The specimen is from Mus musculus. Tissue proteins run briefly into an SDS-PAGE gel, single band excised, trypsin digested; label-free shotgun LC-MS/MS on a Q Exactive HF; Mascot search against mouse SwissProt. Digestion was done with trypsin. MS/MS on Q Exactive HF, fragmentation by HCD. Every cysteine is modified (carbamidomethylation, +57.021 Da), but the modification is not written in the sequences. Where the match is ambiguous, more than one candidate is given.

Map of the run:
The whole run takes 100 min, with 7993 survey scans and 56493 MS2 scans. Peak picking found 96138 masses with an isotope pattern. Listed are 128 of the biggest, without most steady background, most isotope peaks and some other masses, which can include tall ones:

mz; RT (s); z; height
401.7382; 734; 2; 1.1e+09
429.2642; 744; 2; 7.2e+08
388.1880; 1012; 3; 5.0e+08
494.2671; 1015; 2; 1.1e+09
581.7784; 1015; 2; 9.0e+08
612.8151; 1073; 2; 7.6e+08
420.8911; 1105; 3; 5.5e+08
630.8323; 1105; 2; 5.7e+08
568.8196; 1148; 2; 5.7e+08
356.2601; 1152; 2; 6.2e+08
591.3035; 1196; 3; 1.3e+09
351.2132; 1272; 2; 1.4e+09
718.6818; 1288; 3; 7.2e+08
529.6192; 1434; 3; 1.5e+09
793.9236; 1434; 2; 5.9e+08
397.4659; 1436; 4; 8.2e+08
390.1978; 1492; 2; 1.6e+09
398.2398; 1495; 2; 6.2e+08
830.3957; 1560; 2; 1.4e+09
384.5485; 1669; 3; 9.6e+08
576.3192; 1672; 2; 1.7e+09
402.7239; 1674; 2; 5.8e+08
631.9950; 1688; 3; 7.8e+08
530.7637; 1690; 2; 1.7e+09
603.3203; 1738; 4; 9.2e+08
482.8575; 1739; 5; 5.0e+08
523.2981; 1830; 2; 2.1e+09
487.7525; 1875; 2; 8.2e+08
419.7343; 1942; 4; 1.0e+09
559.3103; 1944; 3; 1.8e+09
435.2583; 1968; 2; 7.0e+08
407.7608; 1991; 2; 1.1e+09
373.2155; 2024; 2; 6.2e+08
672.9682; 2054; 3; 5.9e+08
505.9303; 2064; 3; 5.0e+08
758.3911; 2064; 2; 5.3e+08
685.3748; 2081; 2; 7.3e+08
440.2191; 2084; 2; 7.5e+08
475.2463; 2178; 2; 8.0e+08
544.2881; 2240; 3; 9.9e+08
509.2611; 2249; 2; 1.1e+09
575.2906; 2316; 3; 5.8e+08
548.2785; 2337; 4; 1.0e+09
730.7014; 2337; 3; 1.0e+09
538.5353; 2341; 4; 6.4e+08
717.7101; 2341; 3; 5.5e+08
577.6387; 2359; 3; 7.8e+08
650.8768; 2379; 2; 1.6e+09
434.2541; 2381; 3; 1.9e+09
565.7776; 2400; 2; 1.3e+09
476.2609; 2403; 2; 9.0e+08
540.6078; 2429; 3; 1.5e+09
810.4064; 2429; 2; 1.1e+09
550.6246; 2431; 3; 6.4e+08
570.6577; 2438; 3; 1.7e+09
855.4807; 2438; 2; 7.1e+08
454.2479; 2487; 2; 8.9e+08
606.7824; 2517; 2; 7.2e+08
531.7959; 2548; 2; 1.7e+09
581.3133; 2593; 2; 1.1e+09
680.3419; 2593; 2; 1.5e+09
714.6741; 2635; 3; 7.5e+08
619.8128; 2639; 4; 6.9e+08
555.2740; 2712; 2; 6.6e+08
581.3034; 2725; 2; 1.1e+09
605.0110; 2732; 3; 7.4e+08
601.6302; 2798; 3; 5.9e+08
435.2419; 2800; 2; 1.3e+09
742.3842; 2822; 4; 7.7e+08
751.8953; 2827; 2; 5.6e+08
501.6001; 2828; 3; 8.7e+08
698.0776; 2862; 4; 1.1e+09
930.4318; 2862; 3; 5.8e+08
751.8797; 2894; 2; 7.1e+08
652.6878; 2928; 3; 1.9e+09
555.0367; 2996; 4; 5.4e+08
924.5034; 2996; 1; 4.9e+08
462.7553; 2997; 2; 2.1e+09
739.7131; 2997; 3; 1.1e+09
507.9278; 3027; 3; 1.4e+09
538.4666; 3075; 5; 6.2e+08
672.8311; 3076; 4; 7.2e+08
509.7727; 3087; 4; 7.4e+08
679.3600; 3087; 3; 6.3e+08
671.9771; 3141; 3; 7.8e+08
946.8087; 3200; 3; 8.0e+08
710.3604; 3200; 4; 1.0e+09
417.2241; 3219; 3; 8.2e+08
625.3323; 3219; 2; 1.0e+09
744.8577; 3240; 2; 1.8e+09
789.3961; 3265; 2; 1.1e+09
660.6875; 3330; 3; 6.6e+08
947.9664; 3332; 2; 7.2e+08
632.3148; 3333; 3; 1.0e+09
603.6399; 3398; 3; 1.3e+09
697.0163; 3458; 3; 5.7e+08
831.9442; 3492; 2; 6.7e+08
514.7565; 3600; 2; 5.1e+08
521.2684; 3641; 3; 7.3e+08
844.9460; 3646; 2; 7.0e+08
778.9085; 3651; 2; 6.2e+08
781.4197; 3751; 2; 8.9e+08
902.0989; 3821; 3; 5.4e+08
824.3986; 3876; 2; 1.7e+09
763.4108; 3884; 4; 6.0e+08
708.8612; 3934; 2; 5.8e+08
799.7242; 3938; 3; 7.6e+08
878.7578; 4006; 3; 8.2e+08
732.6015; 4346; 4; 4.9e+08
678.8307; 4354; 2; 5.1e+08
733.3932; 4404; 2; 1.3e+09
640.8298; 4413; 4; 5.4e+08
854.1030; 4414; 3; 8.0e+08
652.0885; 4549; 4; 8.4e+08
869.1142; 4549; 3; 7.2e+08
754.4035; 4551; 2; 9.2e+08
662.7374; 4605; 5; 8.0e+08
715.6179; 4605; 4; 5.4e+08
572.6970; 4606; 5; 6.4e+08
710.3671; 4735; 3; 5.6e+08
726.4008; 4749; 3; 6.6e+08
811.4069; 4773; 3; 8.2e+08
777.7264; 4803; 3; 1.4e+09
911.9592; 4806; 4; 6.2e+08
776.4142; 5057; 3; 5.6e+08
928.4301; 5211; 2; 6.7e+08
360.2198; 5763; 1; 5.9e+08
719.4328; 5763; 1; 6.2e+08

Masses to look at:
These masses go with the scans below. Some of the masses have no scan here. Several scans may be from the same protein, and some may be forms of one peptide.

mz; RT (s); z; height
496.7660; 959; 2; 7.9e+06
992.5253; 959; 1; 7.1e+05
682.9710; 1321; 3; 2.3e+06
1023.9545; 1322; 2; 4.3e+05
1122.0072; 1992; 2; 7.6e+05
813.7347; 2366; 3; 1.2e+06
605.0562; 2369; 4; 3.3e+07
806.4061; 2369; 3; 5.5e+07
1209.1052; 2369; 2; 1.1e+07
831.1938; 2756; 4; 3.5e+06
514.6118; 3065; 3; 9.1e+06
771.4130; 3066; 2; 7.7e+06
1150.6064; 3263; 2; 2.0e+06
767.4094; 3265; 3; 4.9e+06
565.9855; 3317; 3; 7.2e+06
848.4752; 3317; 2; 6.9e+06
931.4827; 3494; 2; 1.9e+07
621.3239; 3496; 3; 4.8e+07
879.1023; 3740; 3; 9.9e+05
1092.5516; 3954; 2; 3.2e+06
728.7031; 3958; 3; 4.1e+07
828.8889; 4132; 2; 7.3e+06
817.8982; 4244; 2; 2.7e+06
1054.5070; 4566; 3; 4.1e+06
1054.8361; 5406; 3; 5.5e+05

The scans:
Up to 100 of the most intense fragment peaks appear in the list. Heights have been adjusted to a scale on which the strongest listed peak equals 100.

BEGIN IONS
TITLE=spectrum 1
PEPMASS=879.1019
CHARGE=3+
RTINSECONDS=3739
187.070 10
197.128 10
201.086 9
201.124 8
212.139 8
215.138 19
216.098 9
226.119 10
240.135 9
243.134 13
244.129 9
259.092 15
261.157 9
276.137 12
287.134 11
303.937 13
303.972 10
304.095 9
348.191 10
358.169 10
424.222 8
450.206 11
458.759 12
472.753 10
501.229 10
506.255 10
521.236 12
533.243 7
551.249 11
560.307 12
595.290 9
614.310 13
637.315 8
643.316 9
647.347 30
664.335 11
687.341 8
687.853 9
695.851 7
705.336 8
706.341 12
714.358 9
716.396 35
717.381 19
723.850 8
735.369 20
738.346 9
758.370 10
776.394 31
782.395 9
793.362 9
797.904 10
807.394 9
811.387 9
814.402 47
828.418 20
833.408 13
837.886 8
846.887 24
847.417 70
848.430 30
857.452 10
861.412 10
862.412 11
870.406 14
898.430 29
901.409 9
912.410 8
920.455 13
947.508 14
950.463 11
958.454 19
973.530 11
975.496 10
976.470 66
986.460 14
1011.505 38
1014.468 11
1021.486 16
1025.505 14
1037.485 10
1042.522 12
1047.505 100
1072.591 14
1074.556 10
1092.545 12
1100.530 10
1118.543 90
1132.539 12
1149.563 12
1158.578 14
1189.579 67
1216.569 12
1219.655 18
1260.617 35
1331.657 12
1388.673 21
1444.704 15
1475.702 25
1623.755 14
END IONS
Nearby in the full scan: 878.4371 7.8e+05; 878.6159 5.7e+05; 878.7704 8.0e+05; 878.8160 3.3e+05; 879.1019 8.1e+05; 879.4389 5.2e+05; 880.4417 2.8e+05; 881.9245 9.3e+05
Ions assigned:
- int. TL-H2O, 197.128
- int. AE, 201.086
- int. TL, 215.138
- int. SGA, 216.098
- int. LF, 261.157
- int. M(+15.99)K, 276.137
- int. SGAA, 287.134
- b3-H2O+, 304.095
- int. LAY, 348.191
- y10++, 424.222
- b4+, 450.206
- b9++, 506.255
- b5-H2O+, 533.243
- b5+, 551.249
- y7+, 560.307
- y14++, 595.290
- b11-H2O++, 614.310
- b12-NH3++, 643.316
- y8+, 647.347
- b6+, 664.335
- b13++, 687.341
- b14-NH3++, 714.358
- b7+, 735.369
- y18++, 738.346
- b15++, 758.370
- y9+, 776.394
- y10+, 847.417
- b8+, 898.430
- b19-H2O++, 920.455
- y11-H2O+, 958.454
- y11+, 976.470
- b9+, 1011.505
- b21++, 1037.485
- y12+, 1047.505
- y24++, 1092.545
- y13-H2O+, 1100.530
- y13+, 1118.543
- b10+, 1158.578
- y14+, 1189.579
- y15+, 1260.617
- y16+, 1331.657
- y17+, 1388.673
- b14+, 1444.704
- y18+, 1475.702
Proposed peptides:
- SSM(+15.99)KTLAYLFSGAAAAAEAESGGGGGKK at M+2 - 99%
From: Myosin-1 (Myh1, Q5SX40)

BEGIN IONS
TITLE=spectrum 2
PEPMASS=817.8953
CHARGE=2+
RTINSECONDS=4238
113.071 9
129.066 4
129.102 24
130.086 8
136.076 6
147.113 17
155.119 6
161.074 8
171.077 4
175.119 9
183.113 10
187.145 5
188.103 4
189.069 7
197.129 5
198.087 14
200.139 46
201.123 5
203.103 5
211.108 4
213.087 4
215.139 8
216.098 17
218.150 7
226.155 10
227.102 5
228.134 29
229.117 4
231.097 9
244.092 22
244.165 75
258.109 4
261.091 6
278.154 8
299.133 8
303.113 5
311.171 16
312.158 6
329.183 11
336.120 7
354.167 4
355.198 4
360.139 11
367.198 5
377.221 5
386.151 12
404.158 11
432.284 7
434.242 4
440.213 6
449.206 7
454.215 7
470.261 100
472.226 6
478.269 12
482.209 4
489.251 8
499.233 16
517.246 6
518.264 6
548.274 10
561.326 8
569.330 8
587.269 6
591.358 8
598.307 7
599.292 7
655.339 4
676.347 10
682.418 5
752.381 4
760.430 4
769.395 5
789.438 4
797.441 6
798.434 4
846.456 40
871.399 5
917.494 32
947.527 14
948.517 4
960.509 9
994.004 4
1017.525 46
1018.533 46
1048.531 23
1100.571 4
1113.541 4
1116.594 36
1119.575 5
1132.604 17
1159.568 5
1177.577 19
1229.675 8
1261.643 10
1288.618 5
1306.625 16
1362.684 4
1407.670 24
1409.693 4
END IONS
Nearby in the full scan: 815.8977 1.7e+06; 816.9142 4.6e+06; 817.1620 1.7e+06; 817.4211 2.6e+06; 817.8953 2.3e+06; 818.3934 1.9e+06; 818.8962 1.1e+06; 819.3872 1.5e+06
Ions assigned:
- y1-H2O+, 129.102
- y1-NH3+, 130.086
- y1+, 147.113
- a2+, 200.139
- y2-NH3+, 201.123
- b2-NH3+, 211.108
- y2+, 218.150
- b2+, 228.134
- b3-H2O+, 311.171
- b3-NH3+, 312.158
- b3+, 329.183
- int. TEE, 360.139
- y4+, 432.284
- b4-H2O+, 440.213
- y5+, 561.326
- b5+, 587.269
- y6+, 676.347
- y7+, 789.438
- y8+, 846.456
- y9+, 917.494
- y10+, 1048.531
- y11-H2O+, 1159.568
- y11+, 1177.577
- y12-H2O+, 1288.618
- y12+, 1306.625
- y13+, 1407.670
Proposed peptides:
- NLTEEMAGLDETIAK - 90%
From: Myosin-1 (Myh1, Q5SX40) (or a close relative)

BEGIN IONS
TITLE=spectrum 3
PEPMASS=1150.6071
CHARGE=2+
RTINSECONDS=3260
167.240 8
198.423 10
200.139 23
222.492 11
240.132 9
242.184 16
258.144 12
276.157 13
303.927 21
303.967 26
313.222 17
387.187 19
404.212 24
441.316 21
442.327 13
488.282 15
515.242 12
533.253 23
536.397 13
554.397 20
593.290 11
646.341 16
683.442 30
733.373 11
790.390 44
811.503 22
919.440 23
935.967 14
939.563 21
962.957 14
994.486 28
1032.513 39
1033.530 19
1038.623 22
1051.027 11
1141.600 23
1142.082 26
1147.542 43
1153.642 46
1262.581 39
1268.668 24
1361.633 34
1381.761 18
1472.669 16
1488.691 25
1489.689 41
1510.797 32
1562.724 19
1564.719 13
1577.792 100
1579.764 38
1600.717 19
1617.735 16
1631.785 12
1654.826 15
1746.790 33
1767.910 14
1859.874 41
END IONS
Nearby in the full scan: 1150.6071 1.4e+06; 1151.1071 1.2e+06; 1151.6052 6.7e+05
Ions assigned:
- b2+, 200.139
- int. KI, 242.184
- y2-H2O+, 258.144
- y2+, 276.157
- b3+, 313.222
- y3-NH3+, 387.187
- y3+, 404.212
- b4+, 441.316
- y4-H2O+, 515.242
- y4+, 533.253
- b5-H2O+, 536.397
- b5+, 554.397
- y5+, 646.341
- b6+, 683.442
- y6+, 733.373
- y7+, 790.390
- b7+, 811.503
- y8+, 919.440
- b8+, 939.563
- y17++, 994.486
- y9+, 1032.513
- b9+, 1038.623
- y18++, 1051.027
- precursor-H2O++, 1141.600
- precursor-NH3++, 1142.082
- y10+, 1147.542
- b10+, 1153.642
- y11+, 1262.581
- b11+, 1268.668
- y12+, 1361.633
- b12+, 1381.761
- y13-NH3+, 1472.669
- y13+, 1489.689
- b13+, 1510.797
- y14-NH3+, 1600.717
- y14+, 1617.735
- b15+, 1654.826
- y15+, 1746.790
- b16+, 1767.910
- y16+, 1859.874
Proposed peptides:
- AKIKLEQQVDDLEGSLEQEK - 99%
From: Myosin-1 (Myh1, Q5SX40) (or a close relative)

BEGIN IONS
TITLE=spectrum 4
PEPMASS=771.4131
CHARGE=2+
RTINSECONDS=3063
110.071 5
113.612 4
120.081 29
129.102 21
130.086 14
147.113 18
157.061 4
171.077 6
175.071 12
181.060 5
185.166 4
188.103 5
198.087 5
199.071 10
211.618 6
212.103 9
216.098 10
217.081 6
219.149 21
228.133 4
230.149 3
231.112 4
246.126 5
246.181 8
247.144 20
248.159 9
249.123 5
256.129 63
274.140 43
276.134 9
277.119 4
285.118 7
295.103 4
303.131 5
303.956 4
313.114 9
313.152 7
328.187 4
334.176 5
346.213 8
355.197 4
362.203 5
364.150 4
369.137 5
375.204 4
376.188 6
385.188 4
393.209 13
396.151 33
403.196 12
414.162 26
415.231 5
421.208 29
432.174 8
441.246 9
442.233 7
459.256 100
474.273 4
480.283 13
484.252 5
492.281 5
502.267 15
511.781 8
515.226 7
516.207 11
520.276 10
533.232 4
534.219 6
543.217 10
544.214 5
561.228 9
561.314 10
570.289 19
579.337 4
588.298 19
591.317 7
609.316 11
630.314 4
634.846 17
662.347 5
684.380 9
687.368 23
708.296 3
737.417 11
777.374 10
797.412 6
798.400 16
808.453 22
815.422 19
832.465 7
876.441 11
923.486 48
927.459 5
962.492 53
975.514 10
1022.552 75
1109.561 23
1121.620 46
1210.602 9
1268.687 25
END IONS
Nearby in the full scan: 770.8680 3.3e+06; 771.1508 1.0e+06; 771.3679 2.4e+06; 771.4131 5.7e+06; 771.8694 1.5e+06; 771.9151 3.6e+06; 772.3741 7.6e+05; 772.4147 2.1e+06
Ions assigned:
- F immonium, 120.081
- y1-H2O+, 129.102
- y1-NH3+, 130.086
- y1+, 147.113
- b2-H2O+, 157.061
- b2+, 175.071
- int. VF-CO, 219.149
- y2+, 246.181
- int. VF, 247.144
- b3-H2O+, 256.129
- b3+, 274.140
- int. SVF, 334.176
- int. VFV, 346.213
- int. ESF, 364.150
- b4-H2O+, 403.196
- b4+, 421.208
- y4+, 480.283
- a5+, 492.281
- b5-H2O+, 502.267
- y9++, 511.781
- b5+, 520.276
- y10++, 561.314
- y5-H2O+, 591.317
- y5+, 609.316
- y11++, 634.846
- y12++, 684.380
- y6+, 737.417
- y7+, 808.453
- y8+, 923.486
- y9+, 1022.552
- y10+, 1121.620
- y11+, 1268.687
Proposed peptides:
- SSVFVVDAKESFVK - 99%
From: Myosin-1 (Myh1, Q5SX40)
Another precursor seems to contribute: ESNTFFQVEPNTK [z=2] - b2+ 217.081, y2+ 248.159, y3+ 362.203, b4+ 432.174, y4+ 459.256, y5+ 588.298, y6+ 687.368, y7+ 815.422, y8+ 962.492, y9+ 1109.561, y10+ 1210.602

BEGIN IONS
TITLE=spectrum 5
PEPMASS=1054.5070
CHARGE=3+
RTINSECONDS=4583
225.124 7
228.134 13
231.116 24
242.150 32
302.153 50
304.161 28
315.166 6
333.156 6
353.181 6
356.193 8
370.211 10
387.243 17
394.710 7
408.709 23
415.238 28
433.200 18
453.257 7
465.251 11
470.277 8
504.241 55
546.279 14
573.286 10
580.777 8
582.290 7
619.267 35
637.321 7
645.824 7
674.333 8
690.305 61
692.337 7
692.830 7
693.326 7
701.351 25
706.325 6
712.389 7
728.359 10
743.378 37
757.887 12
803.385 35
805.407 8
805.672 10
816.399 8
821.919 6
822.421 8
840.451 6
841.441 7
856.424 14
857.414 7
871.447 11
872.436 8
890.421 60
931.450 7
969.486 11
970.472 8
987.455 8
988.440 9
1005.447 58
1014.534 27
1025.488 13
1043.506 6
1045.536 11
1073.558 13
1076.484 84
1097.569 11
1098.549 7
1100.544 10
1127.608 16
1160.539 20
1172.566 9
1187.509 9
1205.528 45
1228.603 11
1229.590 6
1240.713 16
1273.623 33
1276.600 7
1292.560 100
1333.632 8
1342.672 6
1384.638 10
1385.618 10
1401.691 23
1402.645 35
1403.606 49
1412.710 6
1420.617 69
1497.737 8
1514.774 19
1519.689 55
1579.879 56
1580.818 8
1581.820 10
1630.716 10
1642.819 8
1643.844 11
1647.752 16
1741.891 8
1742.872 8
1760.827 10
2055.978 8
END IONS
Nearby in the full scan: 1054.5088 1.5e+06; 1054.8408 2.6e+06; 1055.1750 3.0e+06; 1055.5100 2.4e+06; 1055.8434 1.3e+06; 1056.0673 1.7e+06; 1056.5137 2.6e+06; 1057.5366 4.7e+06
Ions assigned:
- int. QV, 228.134
- b2+, 231.116
- int. LQ, 242.150
- b3+, 302.153
- y2+, 304.161
- int. VQS, 315.166
- int. QVQ, 356.193
- int. QLQ, 370.211
- a4+, 387.243
- b4+, 415.238
- y3+, 433.200
- y4+, 504.241
- b5+, 546.279
- b10++, 580.777
- y5+, 619.267
- b11++, 637.321
- b6+, 674.333
- y6+, 690.305
- b12-H2O++, 692.337
- b12-NH3++, 692.830
- b12-NH3++ isotope, 693.326
- b12++, 701.351
- b13++, 757.887
- b7+, 803.385
- b14++, 821.919
- b14++ isotope, 822.421
- b15++, 871.447
- y8+, 890.421
- b17-NH3++, 970.472
- y9+, 1005.447
- b18++, 1043.506
- y10+, 1076.484
- b10+, 1160.539
- y11-H2O+, 1187.509
- y11+, 1205.528
- b11+, 1273.623
- y12+, 1292.560
- b12+, 1401.691
- y13-NH3+, 1403.606
- y13+, 1420.617
- b13-NH3+, 1497.737
- b13+, 1514.774
- y14+, 1519.689
- y15-NH3+, 1630.716
- b14+, 1642.819
- y15+, 1647.752
- b15+, 1741.891
- y16+, 1760.827
Proposed peptides:
- MVALMQEKNDLQLQVQSEADSLADAEER - 99%
From: Myosin-1 (Myh1, Q5SX40)

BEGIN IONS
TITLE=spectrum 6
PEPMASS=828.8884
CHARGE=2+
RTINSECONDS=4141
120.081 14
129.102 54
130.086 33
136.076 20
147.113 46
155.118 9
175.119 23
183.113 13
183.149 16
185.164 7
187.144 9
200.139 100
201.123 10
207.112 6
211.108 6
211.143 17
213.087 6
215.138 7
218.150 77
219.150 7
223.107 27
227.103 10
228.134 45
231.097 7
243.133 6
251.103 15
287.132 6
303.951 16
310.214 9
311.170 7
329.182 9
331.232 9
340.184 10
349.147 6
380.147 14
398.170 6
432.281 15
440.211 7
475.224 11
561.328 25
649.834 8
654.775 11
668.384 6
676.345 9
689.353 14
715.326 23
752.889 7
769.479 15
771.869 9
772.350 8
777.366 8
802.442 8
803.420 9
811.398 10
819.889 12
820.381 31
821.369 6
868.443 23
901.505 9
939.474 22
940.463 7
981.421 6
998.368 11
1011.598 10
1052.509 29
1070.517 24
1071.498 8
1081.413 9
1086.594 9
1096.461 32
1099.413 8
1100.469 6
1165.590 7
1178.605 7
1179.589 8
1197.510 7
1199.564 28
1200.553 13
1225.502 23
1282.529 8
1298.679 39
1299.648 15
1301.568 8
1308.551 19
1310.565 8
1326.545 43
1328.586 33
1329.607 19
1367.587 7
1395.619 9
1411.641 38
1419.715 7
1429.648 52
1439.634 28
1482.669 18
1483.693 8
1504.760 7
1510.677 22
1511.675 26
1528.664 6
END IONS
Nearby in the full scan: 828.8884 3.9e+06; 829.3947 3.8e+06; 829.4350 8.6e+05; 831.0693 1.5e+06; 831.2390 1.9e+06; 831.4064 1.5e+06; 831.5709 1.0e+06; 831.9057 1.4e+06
Ions assigned: no ion series assigned
Proposed peptides: no confident match

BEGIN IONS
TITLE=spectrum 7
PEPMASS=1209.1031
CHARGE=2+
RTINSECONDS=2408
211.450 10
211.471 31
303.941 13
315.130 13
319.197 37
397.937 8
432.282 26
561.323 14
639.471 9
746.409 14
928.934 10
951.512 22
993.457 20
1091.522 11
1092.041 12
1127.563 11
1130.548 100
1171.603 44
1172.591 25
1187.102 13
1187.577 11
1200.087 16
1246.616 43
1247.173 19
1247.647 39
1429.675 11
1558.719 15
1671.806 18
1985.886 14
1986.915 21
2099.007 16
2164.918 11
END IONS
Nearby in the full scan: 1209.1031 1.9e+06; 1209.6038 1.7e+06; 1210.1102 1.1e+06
Ions assigned:
- int. NAE, 315.130
- y3+, 319.197
- y4+, 432.282
- y5+, 561.323
- y7+, 746.409
- b16++, 928.934
- b17++, 993.457
- b19-H2O++, 1091.522
- b10+, 1171.603
- precursor-H2O++, 1200.087
- y11+, 1246.616
- b12+, 1429.675
- b13+, 1558.719
- b14+, 1671.806
- b18+, 2099.007
Proposed peptides:
- IKEVTERAEDEEEINAELTAK - 90%
From: Myosin-1 (Myh1, Q5SX40) (or a close relative)

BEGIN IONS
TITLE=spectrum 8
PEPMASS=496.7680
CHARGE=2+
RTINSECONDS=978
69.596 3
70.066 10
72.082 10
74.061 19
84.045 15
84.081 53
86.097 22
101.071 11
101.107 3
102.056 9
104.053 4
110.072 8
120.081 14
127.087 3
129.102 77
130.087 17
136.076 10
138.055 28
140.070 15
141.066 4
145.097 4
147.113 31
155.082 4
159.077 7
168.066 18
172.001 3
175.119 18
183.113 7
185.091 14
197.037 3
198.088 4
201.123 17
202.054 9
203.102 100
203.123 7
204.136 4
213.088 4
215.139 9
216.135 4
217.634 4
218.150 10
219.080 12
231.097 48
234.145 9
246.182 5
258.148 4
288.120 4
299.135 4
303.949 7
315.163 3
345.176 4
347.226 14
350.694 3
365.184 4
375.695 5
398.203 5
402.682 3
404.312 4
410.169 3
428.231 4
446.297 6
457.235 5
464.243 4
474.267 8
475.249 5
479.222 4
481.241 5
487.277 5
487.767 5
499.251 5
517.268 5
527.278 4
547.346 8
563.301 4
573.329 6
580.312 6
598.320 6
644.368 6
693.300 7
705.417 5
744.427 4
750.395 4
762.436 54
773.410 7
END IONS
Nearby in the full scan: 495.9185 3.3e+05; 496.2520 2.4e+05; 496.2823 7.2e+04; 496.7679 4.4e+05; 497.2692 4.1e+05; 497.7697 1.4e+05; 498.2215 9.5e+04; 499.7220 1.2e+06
Ions assigned:
- V immonium, 72.082
- a1+, 74.061
- E-H2O immonium, 84.045
- K-NH3 immonium, 84.081
- K immonium, 101.107
- E immonium, 102.056
- y1-H2O+, 129.102
- y1-NH3+, 130.087
- y1+, 147.113
- a2+, 203.102
- b2-H2O+, 213.088
- b2+, 231.097
- y2+, 246.182
- b3+, 288.120
- y3+, 347.226
- y4+, 446.297
- precursor-H2O++, 487.767
- y5+, 547.346
- y7+, 705.417
- y8-H2O+, 744.427
- y8+, 762.436
Proposed peptides:
- TEGGTTVTVK - 99%
From: Myosin-1 (Myh1, Q5SX40)

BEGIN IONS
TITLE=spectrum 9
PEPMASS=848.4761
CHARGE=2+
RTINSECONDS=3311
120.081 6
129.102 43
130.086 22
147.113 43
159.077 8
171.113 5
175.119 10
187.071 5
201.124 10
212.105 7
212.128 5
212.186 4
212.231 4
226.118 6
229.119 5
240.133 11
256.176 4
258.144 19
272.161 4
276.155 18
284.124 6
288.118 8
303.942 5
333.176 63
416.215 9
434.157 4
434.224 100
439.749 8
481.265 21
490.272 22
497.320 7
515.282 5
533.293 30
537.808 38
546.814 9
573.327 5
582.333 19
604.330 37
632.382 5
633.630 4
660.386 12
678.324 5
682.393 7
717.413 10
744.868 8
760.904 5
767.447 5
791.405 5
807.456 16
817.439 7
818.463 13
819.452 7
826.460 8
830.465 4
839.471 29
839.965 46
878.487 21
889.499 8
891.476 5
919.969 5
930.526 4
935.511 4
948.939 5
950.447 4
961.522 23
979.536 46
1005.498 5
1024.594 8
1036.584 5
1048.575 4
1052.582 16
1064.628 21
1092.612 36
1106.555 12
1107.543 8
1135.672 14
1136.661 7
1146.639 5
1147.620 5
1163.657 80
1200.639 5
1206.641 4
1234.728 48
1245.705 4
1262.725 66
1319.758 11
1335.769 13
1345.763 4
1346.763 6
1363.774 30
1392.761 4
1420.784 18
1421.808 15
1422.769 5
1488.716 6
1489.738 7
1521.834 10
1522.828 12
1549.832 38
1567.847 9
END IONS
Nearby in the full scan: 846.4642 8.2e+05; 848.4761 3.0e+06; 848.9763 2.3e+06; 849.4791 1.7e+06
Ions assigned:
- F immonium, 120.081
- y1-H2O+, 129.102
- y1-NH3+, 130.086
- y1+, 147.113
- int. TG, 159.077
- int. AV, 171.113
- int. GE, 187.071
- int. VT, 201.124
- b2+, 256.176
- y2-H2O+, 258.144
- int. AVT, 272.161
- y2+, 276.155
- int. TGE, 288.118
- y3+, 333.176
- y4-H2O+, 416.215
- y4+, 434.224
- b7++, 439.749
- b8-H2O++, 481.265
- b8++, 490.272
- b4+, 497.320
- y5-H2O+, 515.282
- y5+, 533.293
- b9-H2O++, 537.808
- b9++, 546.814
- b10-H2O++, 573.327
- b10++, 582.333
- y6+, 604.330
- b5+, 660.386
- b12++, 682.393
- y7+, 717.413
- b6+, 807.456
- y8+, 818.463
- precursor-H2O++, 839.471
- precursor-NH3++, 839.965
- b7+, 878.487
- y9+, 889.499
- b8-H2O+, 961.522
- b8+, 979.536
- a9+, 1064.628
- b9+, 1092.612
- b10-NH3+, 1146.639
- b10+, 1163.657
- a11+, 1234.728
- b11-NH3+, 1245.705
- b11+, 1262.725
- b12-H2O+, 1345.763
- b12-H2O+ isotope, 1346.763
- b12+, 1363.774
- b13+, 1420.784
- y13-H2O+, 1422.769
- y14-H2O+, 1521.834
- y14-NH3+, 1522.828
- b14+, 1549.832
Proposed peptides:
- RVIQYFATIAVTGEK - 99%
From: Myosin-1 (Myh1, Q5SX40)

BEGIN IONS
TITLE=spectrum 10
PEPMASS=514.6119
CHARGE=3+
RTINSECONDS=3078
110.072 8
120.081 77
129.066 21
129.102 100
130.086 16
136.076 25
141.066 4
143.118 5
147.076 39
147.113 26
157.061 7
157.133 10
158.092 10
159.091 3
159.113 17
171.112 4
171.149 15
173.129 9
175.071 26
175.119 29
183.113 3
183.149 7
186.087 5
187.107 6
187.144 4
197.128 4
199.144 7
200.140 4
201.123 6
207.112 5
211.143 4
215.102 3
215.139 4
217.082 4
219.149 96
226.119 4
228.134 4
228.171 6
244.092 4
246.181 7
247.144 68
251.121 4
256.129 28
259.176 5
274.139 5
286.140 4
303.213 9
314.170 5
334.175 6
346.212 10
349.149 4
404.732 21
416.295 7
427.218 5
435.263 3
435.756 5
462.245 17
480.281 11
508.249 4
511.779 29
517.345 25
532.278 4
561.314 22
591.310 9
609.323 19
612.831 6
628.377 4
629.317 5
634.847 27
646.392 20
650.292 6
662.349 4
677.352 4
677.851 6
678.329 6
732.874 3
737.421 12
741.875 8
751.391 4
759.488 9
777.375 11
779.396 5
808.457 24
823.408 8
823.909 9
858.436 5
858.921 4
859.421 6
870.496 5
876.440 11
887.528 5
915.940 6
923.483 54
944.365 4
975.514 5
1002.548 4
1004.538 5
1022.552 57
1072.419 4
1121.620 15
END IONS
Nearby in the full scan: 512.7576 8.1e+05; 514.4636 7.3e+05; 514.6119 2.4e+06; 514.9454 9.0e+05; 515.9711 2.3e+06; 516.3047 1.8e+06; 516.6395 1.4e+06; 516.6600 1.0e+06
Same neutral mass as scan 4, in a different charge state and at about the same time. The peaks in common include scan 4's y6+, y7+, y8+, y9+, y9++, y10+, y10++ and y11++.
Ions assigned:
- F immonium, 120.081
- y1-H2O+, 129.102
- y1-NH3+, 130.086
- a2+, 147.076
- y1+, 147.113
- b2-H2O+, 157.061
- int. SV-CO, 159.113
- int. VV-CO, 171.149
- b2+, 175.071
- int. SV, 187.107
- y3++, 197.128
- int. VV, 199.144
- int. AK, 200.140
- int. VD, 215.102
- int. ES, 217.082
- int. VF-CO, 219.149
- y2-H2O+, 228.171
- y2+, 246.181
- int. VF, 247.144
- b3-H2O+, 256.129
- b3+, 274.139
- int. VDA, 286.140
- int. VVD, 314.170
- int. SVF, 334.175
- int. VFV, 346.212
- y7++, 404.732
- y8++, 462.245
- y4+, 480.281
- y9++, 511.779
- y10++, 561.314
- y5-H2O+, 591.310
- y5+, 609.323
- y11++, 634.847
- y6+, 737.421
- y7+, 808.457
- y8+, 923.483
- y9-H2O+, 1004.538
- y9+, 1022.552
- y10+, 1121.620
Proposed peptides:
- SSVFVVDAKESFVK - 99%
From: Myosin-1 (Myh1, Q5SX40)

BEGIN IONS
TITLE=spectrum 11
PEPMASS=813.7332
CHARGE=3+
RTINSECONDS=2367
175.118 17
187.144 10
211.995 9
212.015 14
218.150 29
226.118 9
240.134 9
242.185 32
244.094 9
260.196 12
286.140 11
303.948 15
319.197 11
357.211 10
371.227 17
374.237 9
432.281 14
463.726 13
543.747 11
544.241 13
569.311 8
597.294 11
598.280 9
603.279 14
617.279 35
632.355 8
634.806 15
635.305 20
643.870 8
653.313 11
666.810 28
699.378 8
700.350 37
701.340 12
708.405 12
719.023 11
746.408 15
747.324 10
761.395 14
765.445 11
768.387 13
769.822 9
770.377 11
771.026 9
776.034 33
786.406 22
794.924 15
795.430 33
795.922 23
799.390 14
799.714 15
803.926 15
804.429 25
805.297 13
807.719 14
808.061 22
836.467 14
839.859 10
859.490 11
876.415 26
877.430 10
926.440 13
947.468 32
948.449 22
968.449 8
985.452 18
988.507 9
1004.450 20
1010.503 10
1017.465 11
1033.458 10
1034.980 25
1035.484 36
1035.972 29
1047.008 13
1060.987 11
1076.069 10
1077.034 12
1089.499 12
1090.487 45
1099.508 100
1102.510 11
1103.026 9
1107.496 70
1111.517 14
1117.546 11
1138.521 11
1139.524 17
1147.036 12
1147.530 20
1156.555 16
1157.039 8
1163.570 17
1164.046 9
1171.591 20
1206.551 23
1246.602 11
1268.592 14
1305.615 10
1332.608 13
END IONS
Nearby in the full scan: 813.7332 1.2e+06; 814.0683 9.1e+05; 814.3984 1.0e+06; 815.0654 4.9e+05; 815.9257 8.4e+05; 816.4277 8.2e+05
Relative to scan 7, this peptide measures about 21.99 Da heavier. The peaks in common include that scan's b10+, y3+, y4+ and y7+. Moved by the same mass, divided by the ion's charge: scan 7's b17++ to 1004.450, y11+ to 1268.592.
Ions assigned:
- y2+, 218.150
- b2+, 242.185
- y3+, 319.197
- int. KEV, 357.211
- b3+, 371.227
- y4+, 432.281
- y6+, 632.355
- y11++, 634.806
- y11++ isotope, 635.305
- y7+, 746.408
- y20+++, 776.034
- precursor-H2O+++, 807.719
- precursor-NH3+++, 808.061
- y8+, 859.490
- y17++, 985.452
- b17++, 1004.450
- y9+, 1010.503
- y18++, 1034.980
- y18++ isotope, 1035.484
- b18++, 1060.987
- y19-H2O++, 1090.487
- y19++, 1099.508
- b19-H2O++, 1102.510
- b19-NH3++, 1103.026
- b19++, 1111.517
- b20-NH3++, 1138.521
- b20++, 1147.036
- b20++ isotope, 1147.530
- y20++, 1163.570
- b10+, 1171.591
- y11+, 1268.592
Proposed peptides:
- IKEVTERAEDEEEINAELTAK with a sodium ion in place of a proton (+21.982 Da) (unlocalised) - 90%
From: Myosin-1 (Myh1, Q5SX40) (or a close relative)

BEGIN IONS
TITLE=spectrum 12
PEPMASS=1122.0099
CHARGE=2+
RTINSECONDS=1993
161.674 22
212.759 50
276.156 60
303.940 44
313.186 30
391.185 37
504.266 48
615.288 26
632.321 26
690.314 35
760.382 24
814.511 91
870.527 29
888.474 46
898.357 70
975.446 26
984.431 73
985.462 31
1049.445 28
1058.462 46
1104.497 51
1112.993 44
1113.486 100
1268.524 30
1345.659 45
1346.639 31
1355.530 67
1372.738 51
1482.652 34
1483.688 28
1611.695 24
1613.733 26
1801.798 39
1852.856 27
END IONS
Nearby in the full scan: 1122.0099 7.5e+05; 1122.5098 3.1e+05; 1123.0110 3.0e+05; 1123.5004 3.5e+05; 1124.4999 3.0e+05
Ions assigned:
- y2+, 276.156
- b3+, 313.186
- y3+, 391.185
- y4+, 504.266
- y5-NH3+, 615.288
- y5+, 632.321
- y6+, 760.382
- y7+, 888.474
- b8+, 898.357
- b17-H2O++, 975.446
- b17++, 984.431
- precursor-H2O++, 1112.993
- precursor-NH3++, 1113.486
- y11+, 1345.659
- b12+, 1355.530
- y12+, 1482.652
- b14+, 1611.695
- y13+, 1613.733
- y15+, 1801.798
- b16+, 1852.856
Proposed peptides:
- LAQESTMDVENDKQQLDEK plus a sodium ion in place of a proton (+21.982 Da), site not determined - 90%
From: Myosin-1 (Myh1, Q5SX40)

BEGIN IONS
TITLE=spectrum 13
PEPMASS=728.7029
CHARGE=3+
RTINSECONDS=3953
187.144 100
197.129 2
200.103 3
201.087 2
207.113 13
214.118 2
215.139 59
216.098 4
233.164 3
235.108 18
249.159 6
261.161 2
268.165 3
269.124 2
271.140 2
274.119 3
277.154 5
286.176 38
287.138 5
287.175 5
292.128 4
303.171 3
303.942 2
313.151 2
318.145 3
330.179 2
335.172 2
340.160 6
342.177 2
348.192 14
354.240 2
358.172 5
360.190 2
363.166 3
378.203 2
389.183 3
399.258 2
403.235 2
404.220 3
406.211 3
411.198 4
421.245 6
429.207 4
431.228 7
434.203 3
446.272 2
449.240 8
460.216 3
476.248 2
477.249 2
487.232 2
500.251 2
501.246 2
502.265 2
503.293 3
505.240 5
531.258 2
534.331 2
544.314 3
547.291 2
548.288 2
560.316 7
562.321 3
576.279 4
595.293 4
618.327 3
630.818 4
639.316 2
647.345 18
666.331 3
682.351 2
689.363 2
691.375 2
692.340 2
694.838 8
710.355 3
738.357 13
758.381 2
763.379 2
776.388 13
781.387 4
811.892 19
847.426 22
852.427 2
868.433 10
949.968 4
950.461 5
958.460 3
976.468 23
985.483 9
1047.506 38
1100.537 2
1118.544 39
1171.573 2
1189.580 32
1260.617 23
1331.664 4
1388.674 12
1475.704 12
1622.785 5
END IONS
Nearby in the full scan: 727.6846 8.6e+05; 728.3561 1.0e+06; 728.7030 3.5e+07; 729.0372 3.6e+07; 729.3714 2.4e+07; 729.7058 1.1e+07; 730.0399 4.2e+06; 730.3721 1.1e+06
Ions assigned:
- a2+, 187.144
- b2-H2O+, 197.129
- int. GAA, 200.103
- int. AE, 201.087
- int. AY-CO, 207.113
- int. AAA, 214.118
- b2+, 215.139
- int. SGA, 216.098
- int. LF-CO, 233.164
- int. AY, 235.108
- int. YL-CO, 249.159
- int. LF, 261.161
- b3-H2O+, 268.165
- int. GAAA, 271.140
- int. FSG-H2O, 274.119
- int. YL, 277.154
- b3+, 286.176
- int. FSG, 292.128
- int. LAY, 348.192
- int. FSGA, 363.166
- a4+, 421.245
- b4-H2O+, 431.228
- y5+, 446.272
- b4+, 449.240
- y6+, 503.293
- a5+, 534.331
- b5-H2O+, 544.314
- y7+, 560.316
- b5+, 562.321
- y14++, 595.293
- y15++, 630.818
- y8+, 647.345
- y16++, 666.331
- b6-H2O+, 691.375
- y17++, 694.838
- y18++, 738.357
- y9-H2O+, 758.381
- y9+, 776.388
- y19++, 811.892
- y10+, 847.426
- y20++, 868.433
- y21++, 949.968
- y11-H2O+, 958.460
- y11+, 976.468
- y22++, 985.483
- y12+, 1047.506
- y13-H2O+, 1100.537
- y13+, 1118.544
- y14-H2O+, 1171.573
- y14+, 1189.580
- y15+, 1260.617
- y16+, 1331.664
- y17+, 1388.674
- y18+, 1475.704
- y19+, 1622.785
Proposed peptides:
- TLAYLFSGAAAAAEAESGGGGGKK - 99%
From: Myosin-1 (Myh1, Q5SX40)

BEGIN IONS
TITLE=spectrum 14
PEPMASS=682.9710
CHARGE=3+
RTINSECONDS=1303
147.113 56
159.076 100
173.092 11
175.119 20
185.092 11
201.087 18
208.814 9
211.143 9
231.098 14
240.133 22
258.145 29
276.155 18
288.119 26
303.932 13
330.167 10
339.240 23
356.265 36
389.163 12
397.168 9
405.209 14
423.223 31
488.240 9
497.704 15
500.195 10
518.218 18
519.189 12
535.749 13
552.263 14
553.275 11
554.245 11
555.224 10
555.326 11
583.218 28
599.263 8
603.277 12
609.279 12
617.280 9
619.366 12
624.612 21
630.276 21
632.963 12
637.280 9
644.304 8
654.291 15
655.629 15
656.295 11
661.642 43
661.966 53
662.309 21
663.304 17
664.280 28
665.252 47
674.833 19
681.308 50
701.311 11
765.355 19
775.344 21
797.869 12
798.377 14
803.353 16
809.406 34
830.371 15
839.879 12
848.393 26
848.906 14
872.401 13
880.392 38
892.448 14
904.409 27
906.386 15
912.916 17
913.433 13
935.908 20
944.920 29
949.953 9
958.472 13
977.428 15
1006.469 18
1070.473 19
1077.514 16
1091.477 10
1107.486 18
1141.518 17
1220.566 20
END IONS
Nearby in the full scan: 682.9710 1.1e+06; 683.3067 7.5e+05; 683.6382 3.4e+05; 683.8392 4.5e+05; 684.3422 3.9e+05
Ions assigned:
- y1+, 147.113
- b2+, 159.076
- int. AE-CO, 173.092
- int. AE, 201.087
- int. ET, 231.098
- y2-H2O+, 258.145
- y2+, 276.155
- b3+, 288.119
- b4+, 389.163
- y6++, 405.209
- y3+, 423.223
- b5-H2O+, 500.195
- b5+, 518.218
- y8++, 535.749
- y4+, 552.263
- y15+++, 630.276
- precursor-CH4SO+++, 661.642
- y5-H2O+, 663.304
- y5-NH3+, 664.280
- y5+, 681.308
- y11++, 701.311
- y12++, 765.355
- b7+, 775.344
- y6+, 809.406
- y14-CH4SO++, 848.393
- y14++, 880.392
- b8+, 906.386
- y15-CH4SO++, 912.916
- y15-H2O++, 935.908
- y15++, 944.920
- b9+, 977.428
- y8+, 1070.473
- y9-CH4SO+, 1077.514
- b10+, 1091.477
- y9+, 1141.518
Proposed peptides:
- SAETEKEMANM(+15.99)KEEFEK - 99%
From: Myosin-1 (Myh1, Q5SX40)

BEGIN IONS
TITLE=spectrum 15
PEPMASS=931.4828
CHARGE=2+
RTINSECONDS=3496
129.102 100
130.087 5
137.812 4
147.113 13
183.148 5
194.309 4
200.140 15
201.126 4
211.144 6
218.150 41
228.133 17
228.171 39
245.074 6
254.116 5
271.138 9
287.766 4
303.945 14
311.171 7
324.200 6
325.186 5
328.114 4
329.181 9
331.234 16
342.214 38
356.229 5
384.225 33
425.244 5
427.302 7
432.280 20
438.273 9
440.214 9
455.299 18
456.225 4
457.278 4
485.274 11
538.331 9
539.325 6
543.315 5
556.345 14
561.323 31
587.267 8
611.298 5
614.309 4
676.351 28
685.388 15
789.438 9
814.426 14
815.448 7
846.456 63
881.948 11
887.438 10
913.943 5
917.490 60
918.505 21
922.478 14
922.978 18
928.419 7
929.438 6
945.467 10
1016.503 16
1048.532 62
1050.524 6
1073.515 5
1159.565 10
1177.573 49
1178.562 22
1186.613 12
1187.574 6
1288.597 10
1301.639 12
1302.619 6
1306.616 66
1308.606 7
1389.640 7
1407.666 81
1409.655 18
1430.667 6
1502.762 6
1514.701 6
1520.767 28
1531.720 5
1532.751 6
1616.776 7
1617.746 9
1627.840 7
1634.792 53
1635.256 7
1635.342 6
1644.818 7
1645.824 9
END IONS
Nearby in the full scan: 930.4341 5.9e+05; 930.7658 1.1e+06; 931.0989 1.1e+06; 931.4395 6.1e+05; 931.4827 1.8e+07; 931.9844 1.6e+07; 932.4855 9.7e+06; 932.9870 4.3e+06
Relative to scan 2, the neutral mass is about 227.17 Da heavier. The peaks in common include that scan's y6+, y7+, y8+, y9+, y10+, y11+, y12+ and y13+. Shifted by that mass: that scan's b2+ to 455.299 (b4+ here), b3+ to 556.345 (b5+ here), b5+ to 814.426 (b7+ here).
Ions assigned:
- y1-H2O+, 129.102
- y1-NH3+, 130.087
- y1+, 147.113
- y2-H2O+, 200.140
- y2-NH3+, 201.126
- b2-NH3+, 211.144
- y2+, 218.150
- int. NL, 228.133
- b2+, 228.171
- int. DE, 245.074
- int. NLT-H2O, 311.171
- b3-H2O+, 324.200
- b3-NH3+, 325.186
- int. NLT, 329.181
- y3+, 331.234
- b3+, 342.214
- int. KNL, 356.229
- a4+, 427.302
- y4+, 432.280
- b4-NH3+, 438.273
- b4+, 455.299
- int. KNLT, 457.278
- b5-H2O+, 538.331
- b5-NH3+, 539.325
- y5-H2O+, 543.315
- b5+, 556.345
- y5+, 561.323
- y6+, 676.351
- b6+, 685.388
- y7+, 789.438
- b7+, 814.426
- y8+, 846.456
- y16++, 881.948
- y9+, 917.490
- precursor-H2O++, 922.478
- precursor-NH3++, 922.978
- b8+, 945.467
- b9+, 1016.503
- y10+, 1048.532
- y11-H2O+, 1159.565
- y11+, 1177.573
- b11+, 1186.613
- y12-H2O+, 1288.597
- b12+, 1301.639
- y12+, 1306.616
- y13+, 1407.666
- b13+, 1430.667
- b14-NH3+, 1514.701
- b14+, 1531.720
- y15-H2O+, 1616.776
- y15+, 1634.792
- b15+, 1644.818
- b15+ isotope, 1645.824
Proposed peptides:
- VKNLTEEMAGLDETIAK - 99%
From: Myosin-1 (Myh1, Q5SX40) (or a close relative)

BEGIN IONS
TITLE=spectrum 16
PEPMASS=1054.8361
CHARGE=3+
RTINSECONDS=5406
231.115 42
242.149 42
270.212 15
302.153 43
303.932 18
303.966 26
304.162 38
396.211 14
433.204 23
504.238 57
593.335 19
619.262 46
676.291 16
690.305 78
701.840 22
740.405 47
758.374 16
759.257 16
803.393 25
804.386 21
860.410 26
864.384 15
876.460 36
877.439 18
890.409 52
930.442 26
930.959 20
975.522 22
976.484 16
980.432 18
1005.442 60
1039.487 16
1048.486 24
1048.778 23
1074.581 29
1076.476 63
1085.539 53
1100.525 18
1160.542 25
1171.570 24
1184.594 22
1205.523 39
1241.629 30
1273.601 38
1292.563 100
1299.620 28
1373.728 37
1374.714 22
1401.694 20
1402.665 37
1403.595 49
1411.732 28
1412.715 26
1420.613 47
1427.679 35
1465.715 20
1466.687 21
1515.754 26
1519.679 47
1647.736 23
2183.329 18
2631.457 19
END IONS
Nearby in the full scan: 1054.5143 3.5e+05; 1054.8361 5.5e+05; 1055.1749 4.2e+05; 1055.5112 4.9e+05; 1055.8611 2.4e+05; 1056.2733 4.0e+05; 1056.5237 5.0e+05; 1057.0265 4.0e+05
Compared with scan 5, the neutral mass is about 0.99 Da heavier. The peaks in common include scan 5's y8+, y9+, y10+, y11+, y12+, y13+, y14+ and y15+. Moved by the same mass, divided by the ion's charge: scan 5's b12+ to 1402.665, b12++ to 701.840, b13+ to 1515.754, b13++ to 758.374.
Ions assigned:
- b2+, 231.115
- int. LQ, 242.149
- b3+, 302.153
- y2+, 304.162
- y3+, 433.204
- y4+, 504.238
- y5+, 619.262
- y6+, 690.305
- b12++, 701.840
- b13++, 758.374
- y8+, 890.409
- y9+, 1005.442
- y10+, 1076.476
- b10+, 1160.542
- b21-H2O++, 1171.570
- y11+, 1205.523
- y12+, 1292.563
- b12+, 1402.665
- y13-NH3+, 1403.595
- y13+, 1420.613
- y26++, 1466.687
- b13+, 1515.754
- y14+, 1519.679
- y15+, 1647.736
Proposed peptides:
- MVALMQEKNDLQ(+0.98)LQVQSEADSLADAEER - 85%
- MVALMQEKN(+0.98)DLQLQVQSEADSLADAEER - 5%
From: Myosin-1 (Myh1, Q5SX40)

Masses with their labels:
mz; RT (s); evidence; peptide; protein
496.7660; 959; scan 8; TEGGTTVTVK; Myh1
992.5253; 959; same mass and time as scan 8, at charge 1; TEGGTTVTVK; Myh1
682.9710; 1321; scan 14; SAETEKEMANM(+15.99)KEEFEK; Myh1
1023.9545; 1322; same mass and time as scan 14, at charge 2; SAETEKEMANM(+15.99)KEEFEK; Myh1
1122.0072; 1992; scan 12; LAQESTMDVENDKQQLDEK, carrying a sodium ion in place of a proton (+21.982 Da) at an undetermined site; Myh1
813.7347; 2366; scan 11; IKEVTERAEDEEEINAELTAK with a sodium ion in place of a proton (+21.982 Da) (unlocalised); Myh1 (or a close relative)
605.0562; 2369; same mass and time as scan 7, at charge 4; IKEVTERAEDEEEINAELTAK; Myh1 (or a close relative)
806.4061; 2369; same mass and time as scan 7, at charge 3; IKEVTERAEDEEEINAELTAK; Myh1 (or a close relative)
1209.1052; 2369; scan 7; IKEVTERAEDEEEINAELTAK; Myh1 (or a close relative)
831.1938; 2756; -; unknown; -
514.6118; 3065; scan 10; SSVFVVDAKESFVK; Myh1
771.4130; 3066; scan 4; SSVFVVDAKESFVK; Myh1
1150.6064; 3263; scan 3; AKIKLEQQVDDLEGSLEQEK; Myh1 (or a close relative)
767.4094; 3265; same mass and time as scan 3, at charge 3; AKIKLEQQVDDLEGSLEQEK; Myh1 (or a close relative)
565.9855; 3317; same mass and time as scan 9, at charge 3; RVIQYFATIAVTGEK; Myh1
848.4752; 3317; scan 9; RVIQYFATIAVTGEK; Myh1
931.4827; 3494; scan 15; VKNLTEEMAGLDETIAK; Myh1 (or a close relative)
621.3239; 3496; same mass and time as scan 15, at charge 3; VKNLTEEMAGLDETIAK; Myh1 (or a close relative)
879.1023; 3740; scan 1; SSM(+15.99)KTLAYLFSGAAAAAEAESGGGGGKK at M+2; Myh1
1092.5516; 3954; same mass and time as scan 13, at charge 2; TLAYLFSGAAAAAEAESGGGGGKK; Myh1
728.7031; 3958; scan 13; TLAYLFSGAAAAAEAESGGGGGKK; Myh1
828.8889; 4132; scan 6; unknown; -
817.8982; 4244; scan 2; NLTEEMAGLDETIAK; Myh1 (or a close relative)
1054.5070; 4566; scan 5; MVALMQEKNDLQLQVQSEADSLADAEER; Myh1
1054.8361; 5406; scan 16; MVALMQEKNDLQ(+0.98)LQVQSEADSLADAEER (site uncertain); Myh1

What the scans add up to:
- Scans 1, 2, 3, 4, 5, 7, 8, 9, 10, 11, 12, 13, 14, 15 and 16: 12 peptides of Myosin-1 (Myh1, Q5SX40). These scans cover residues 36-49, 64-73, 191-205, 615-642, 849-865, 884-911, 926-946, 982-998, 1030-1049 and 1068-1086 of its 1942 residues. 4 of the peptides could also come from a close relative.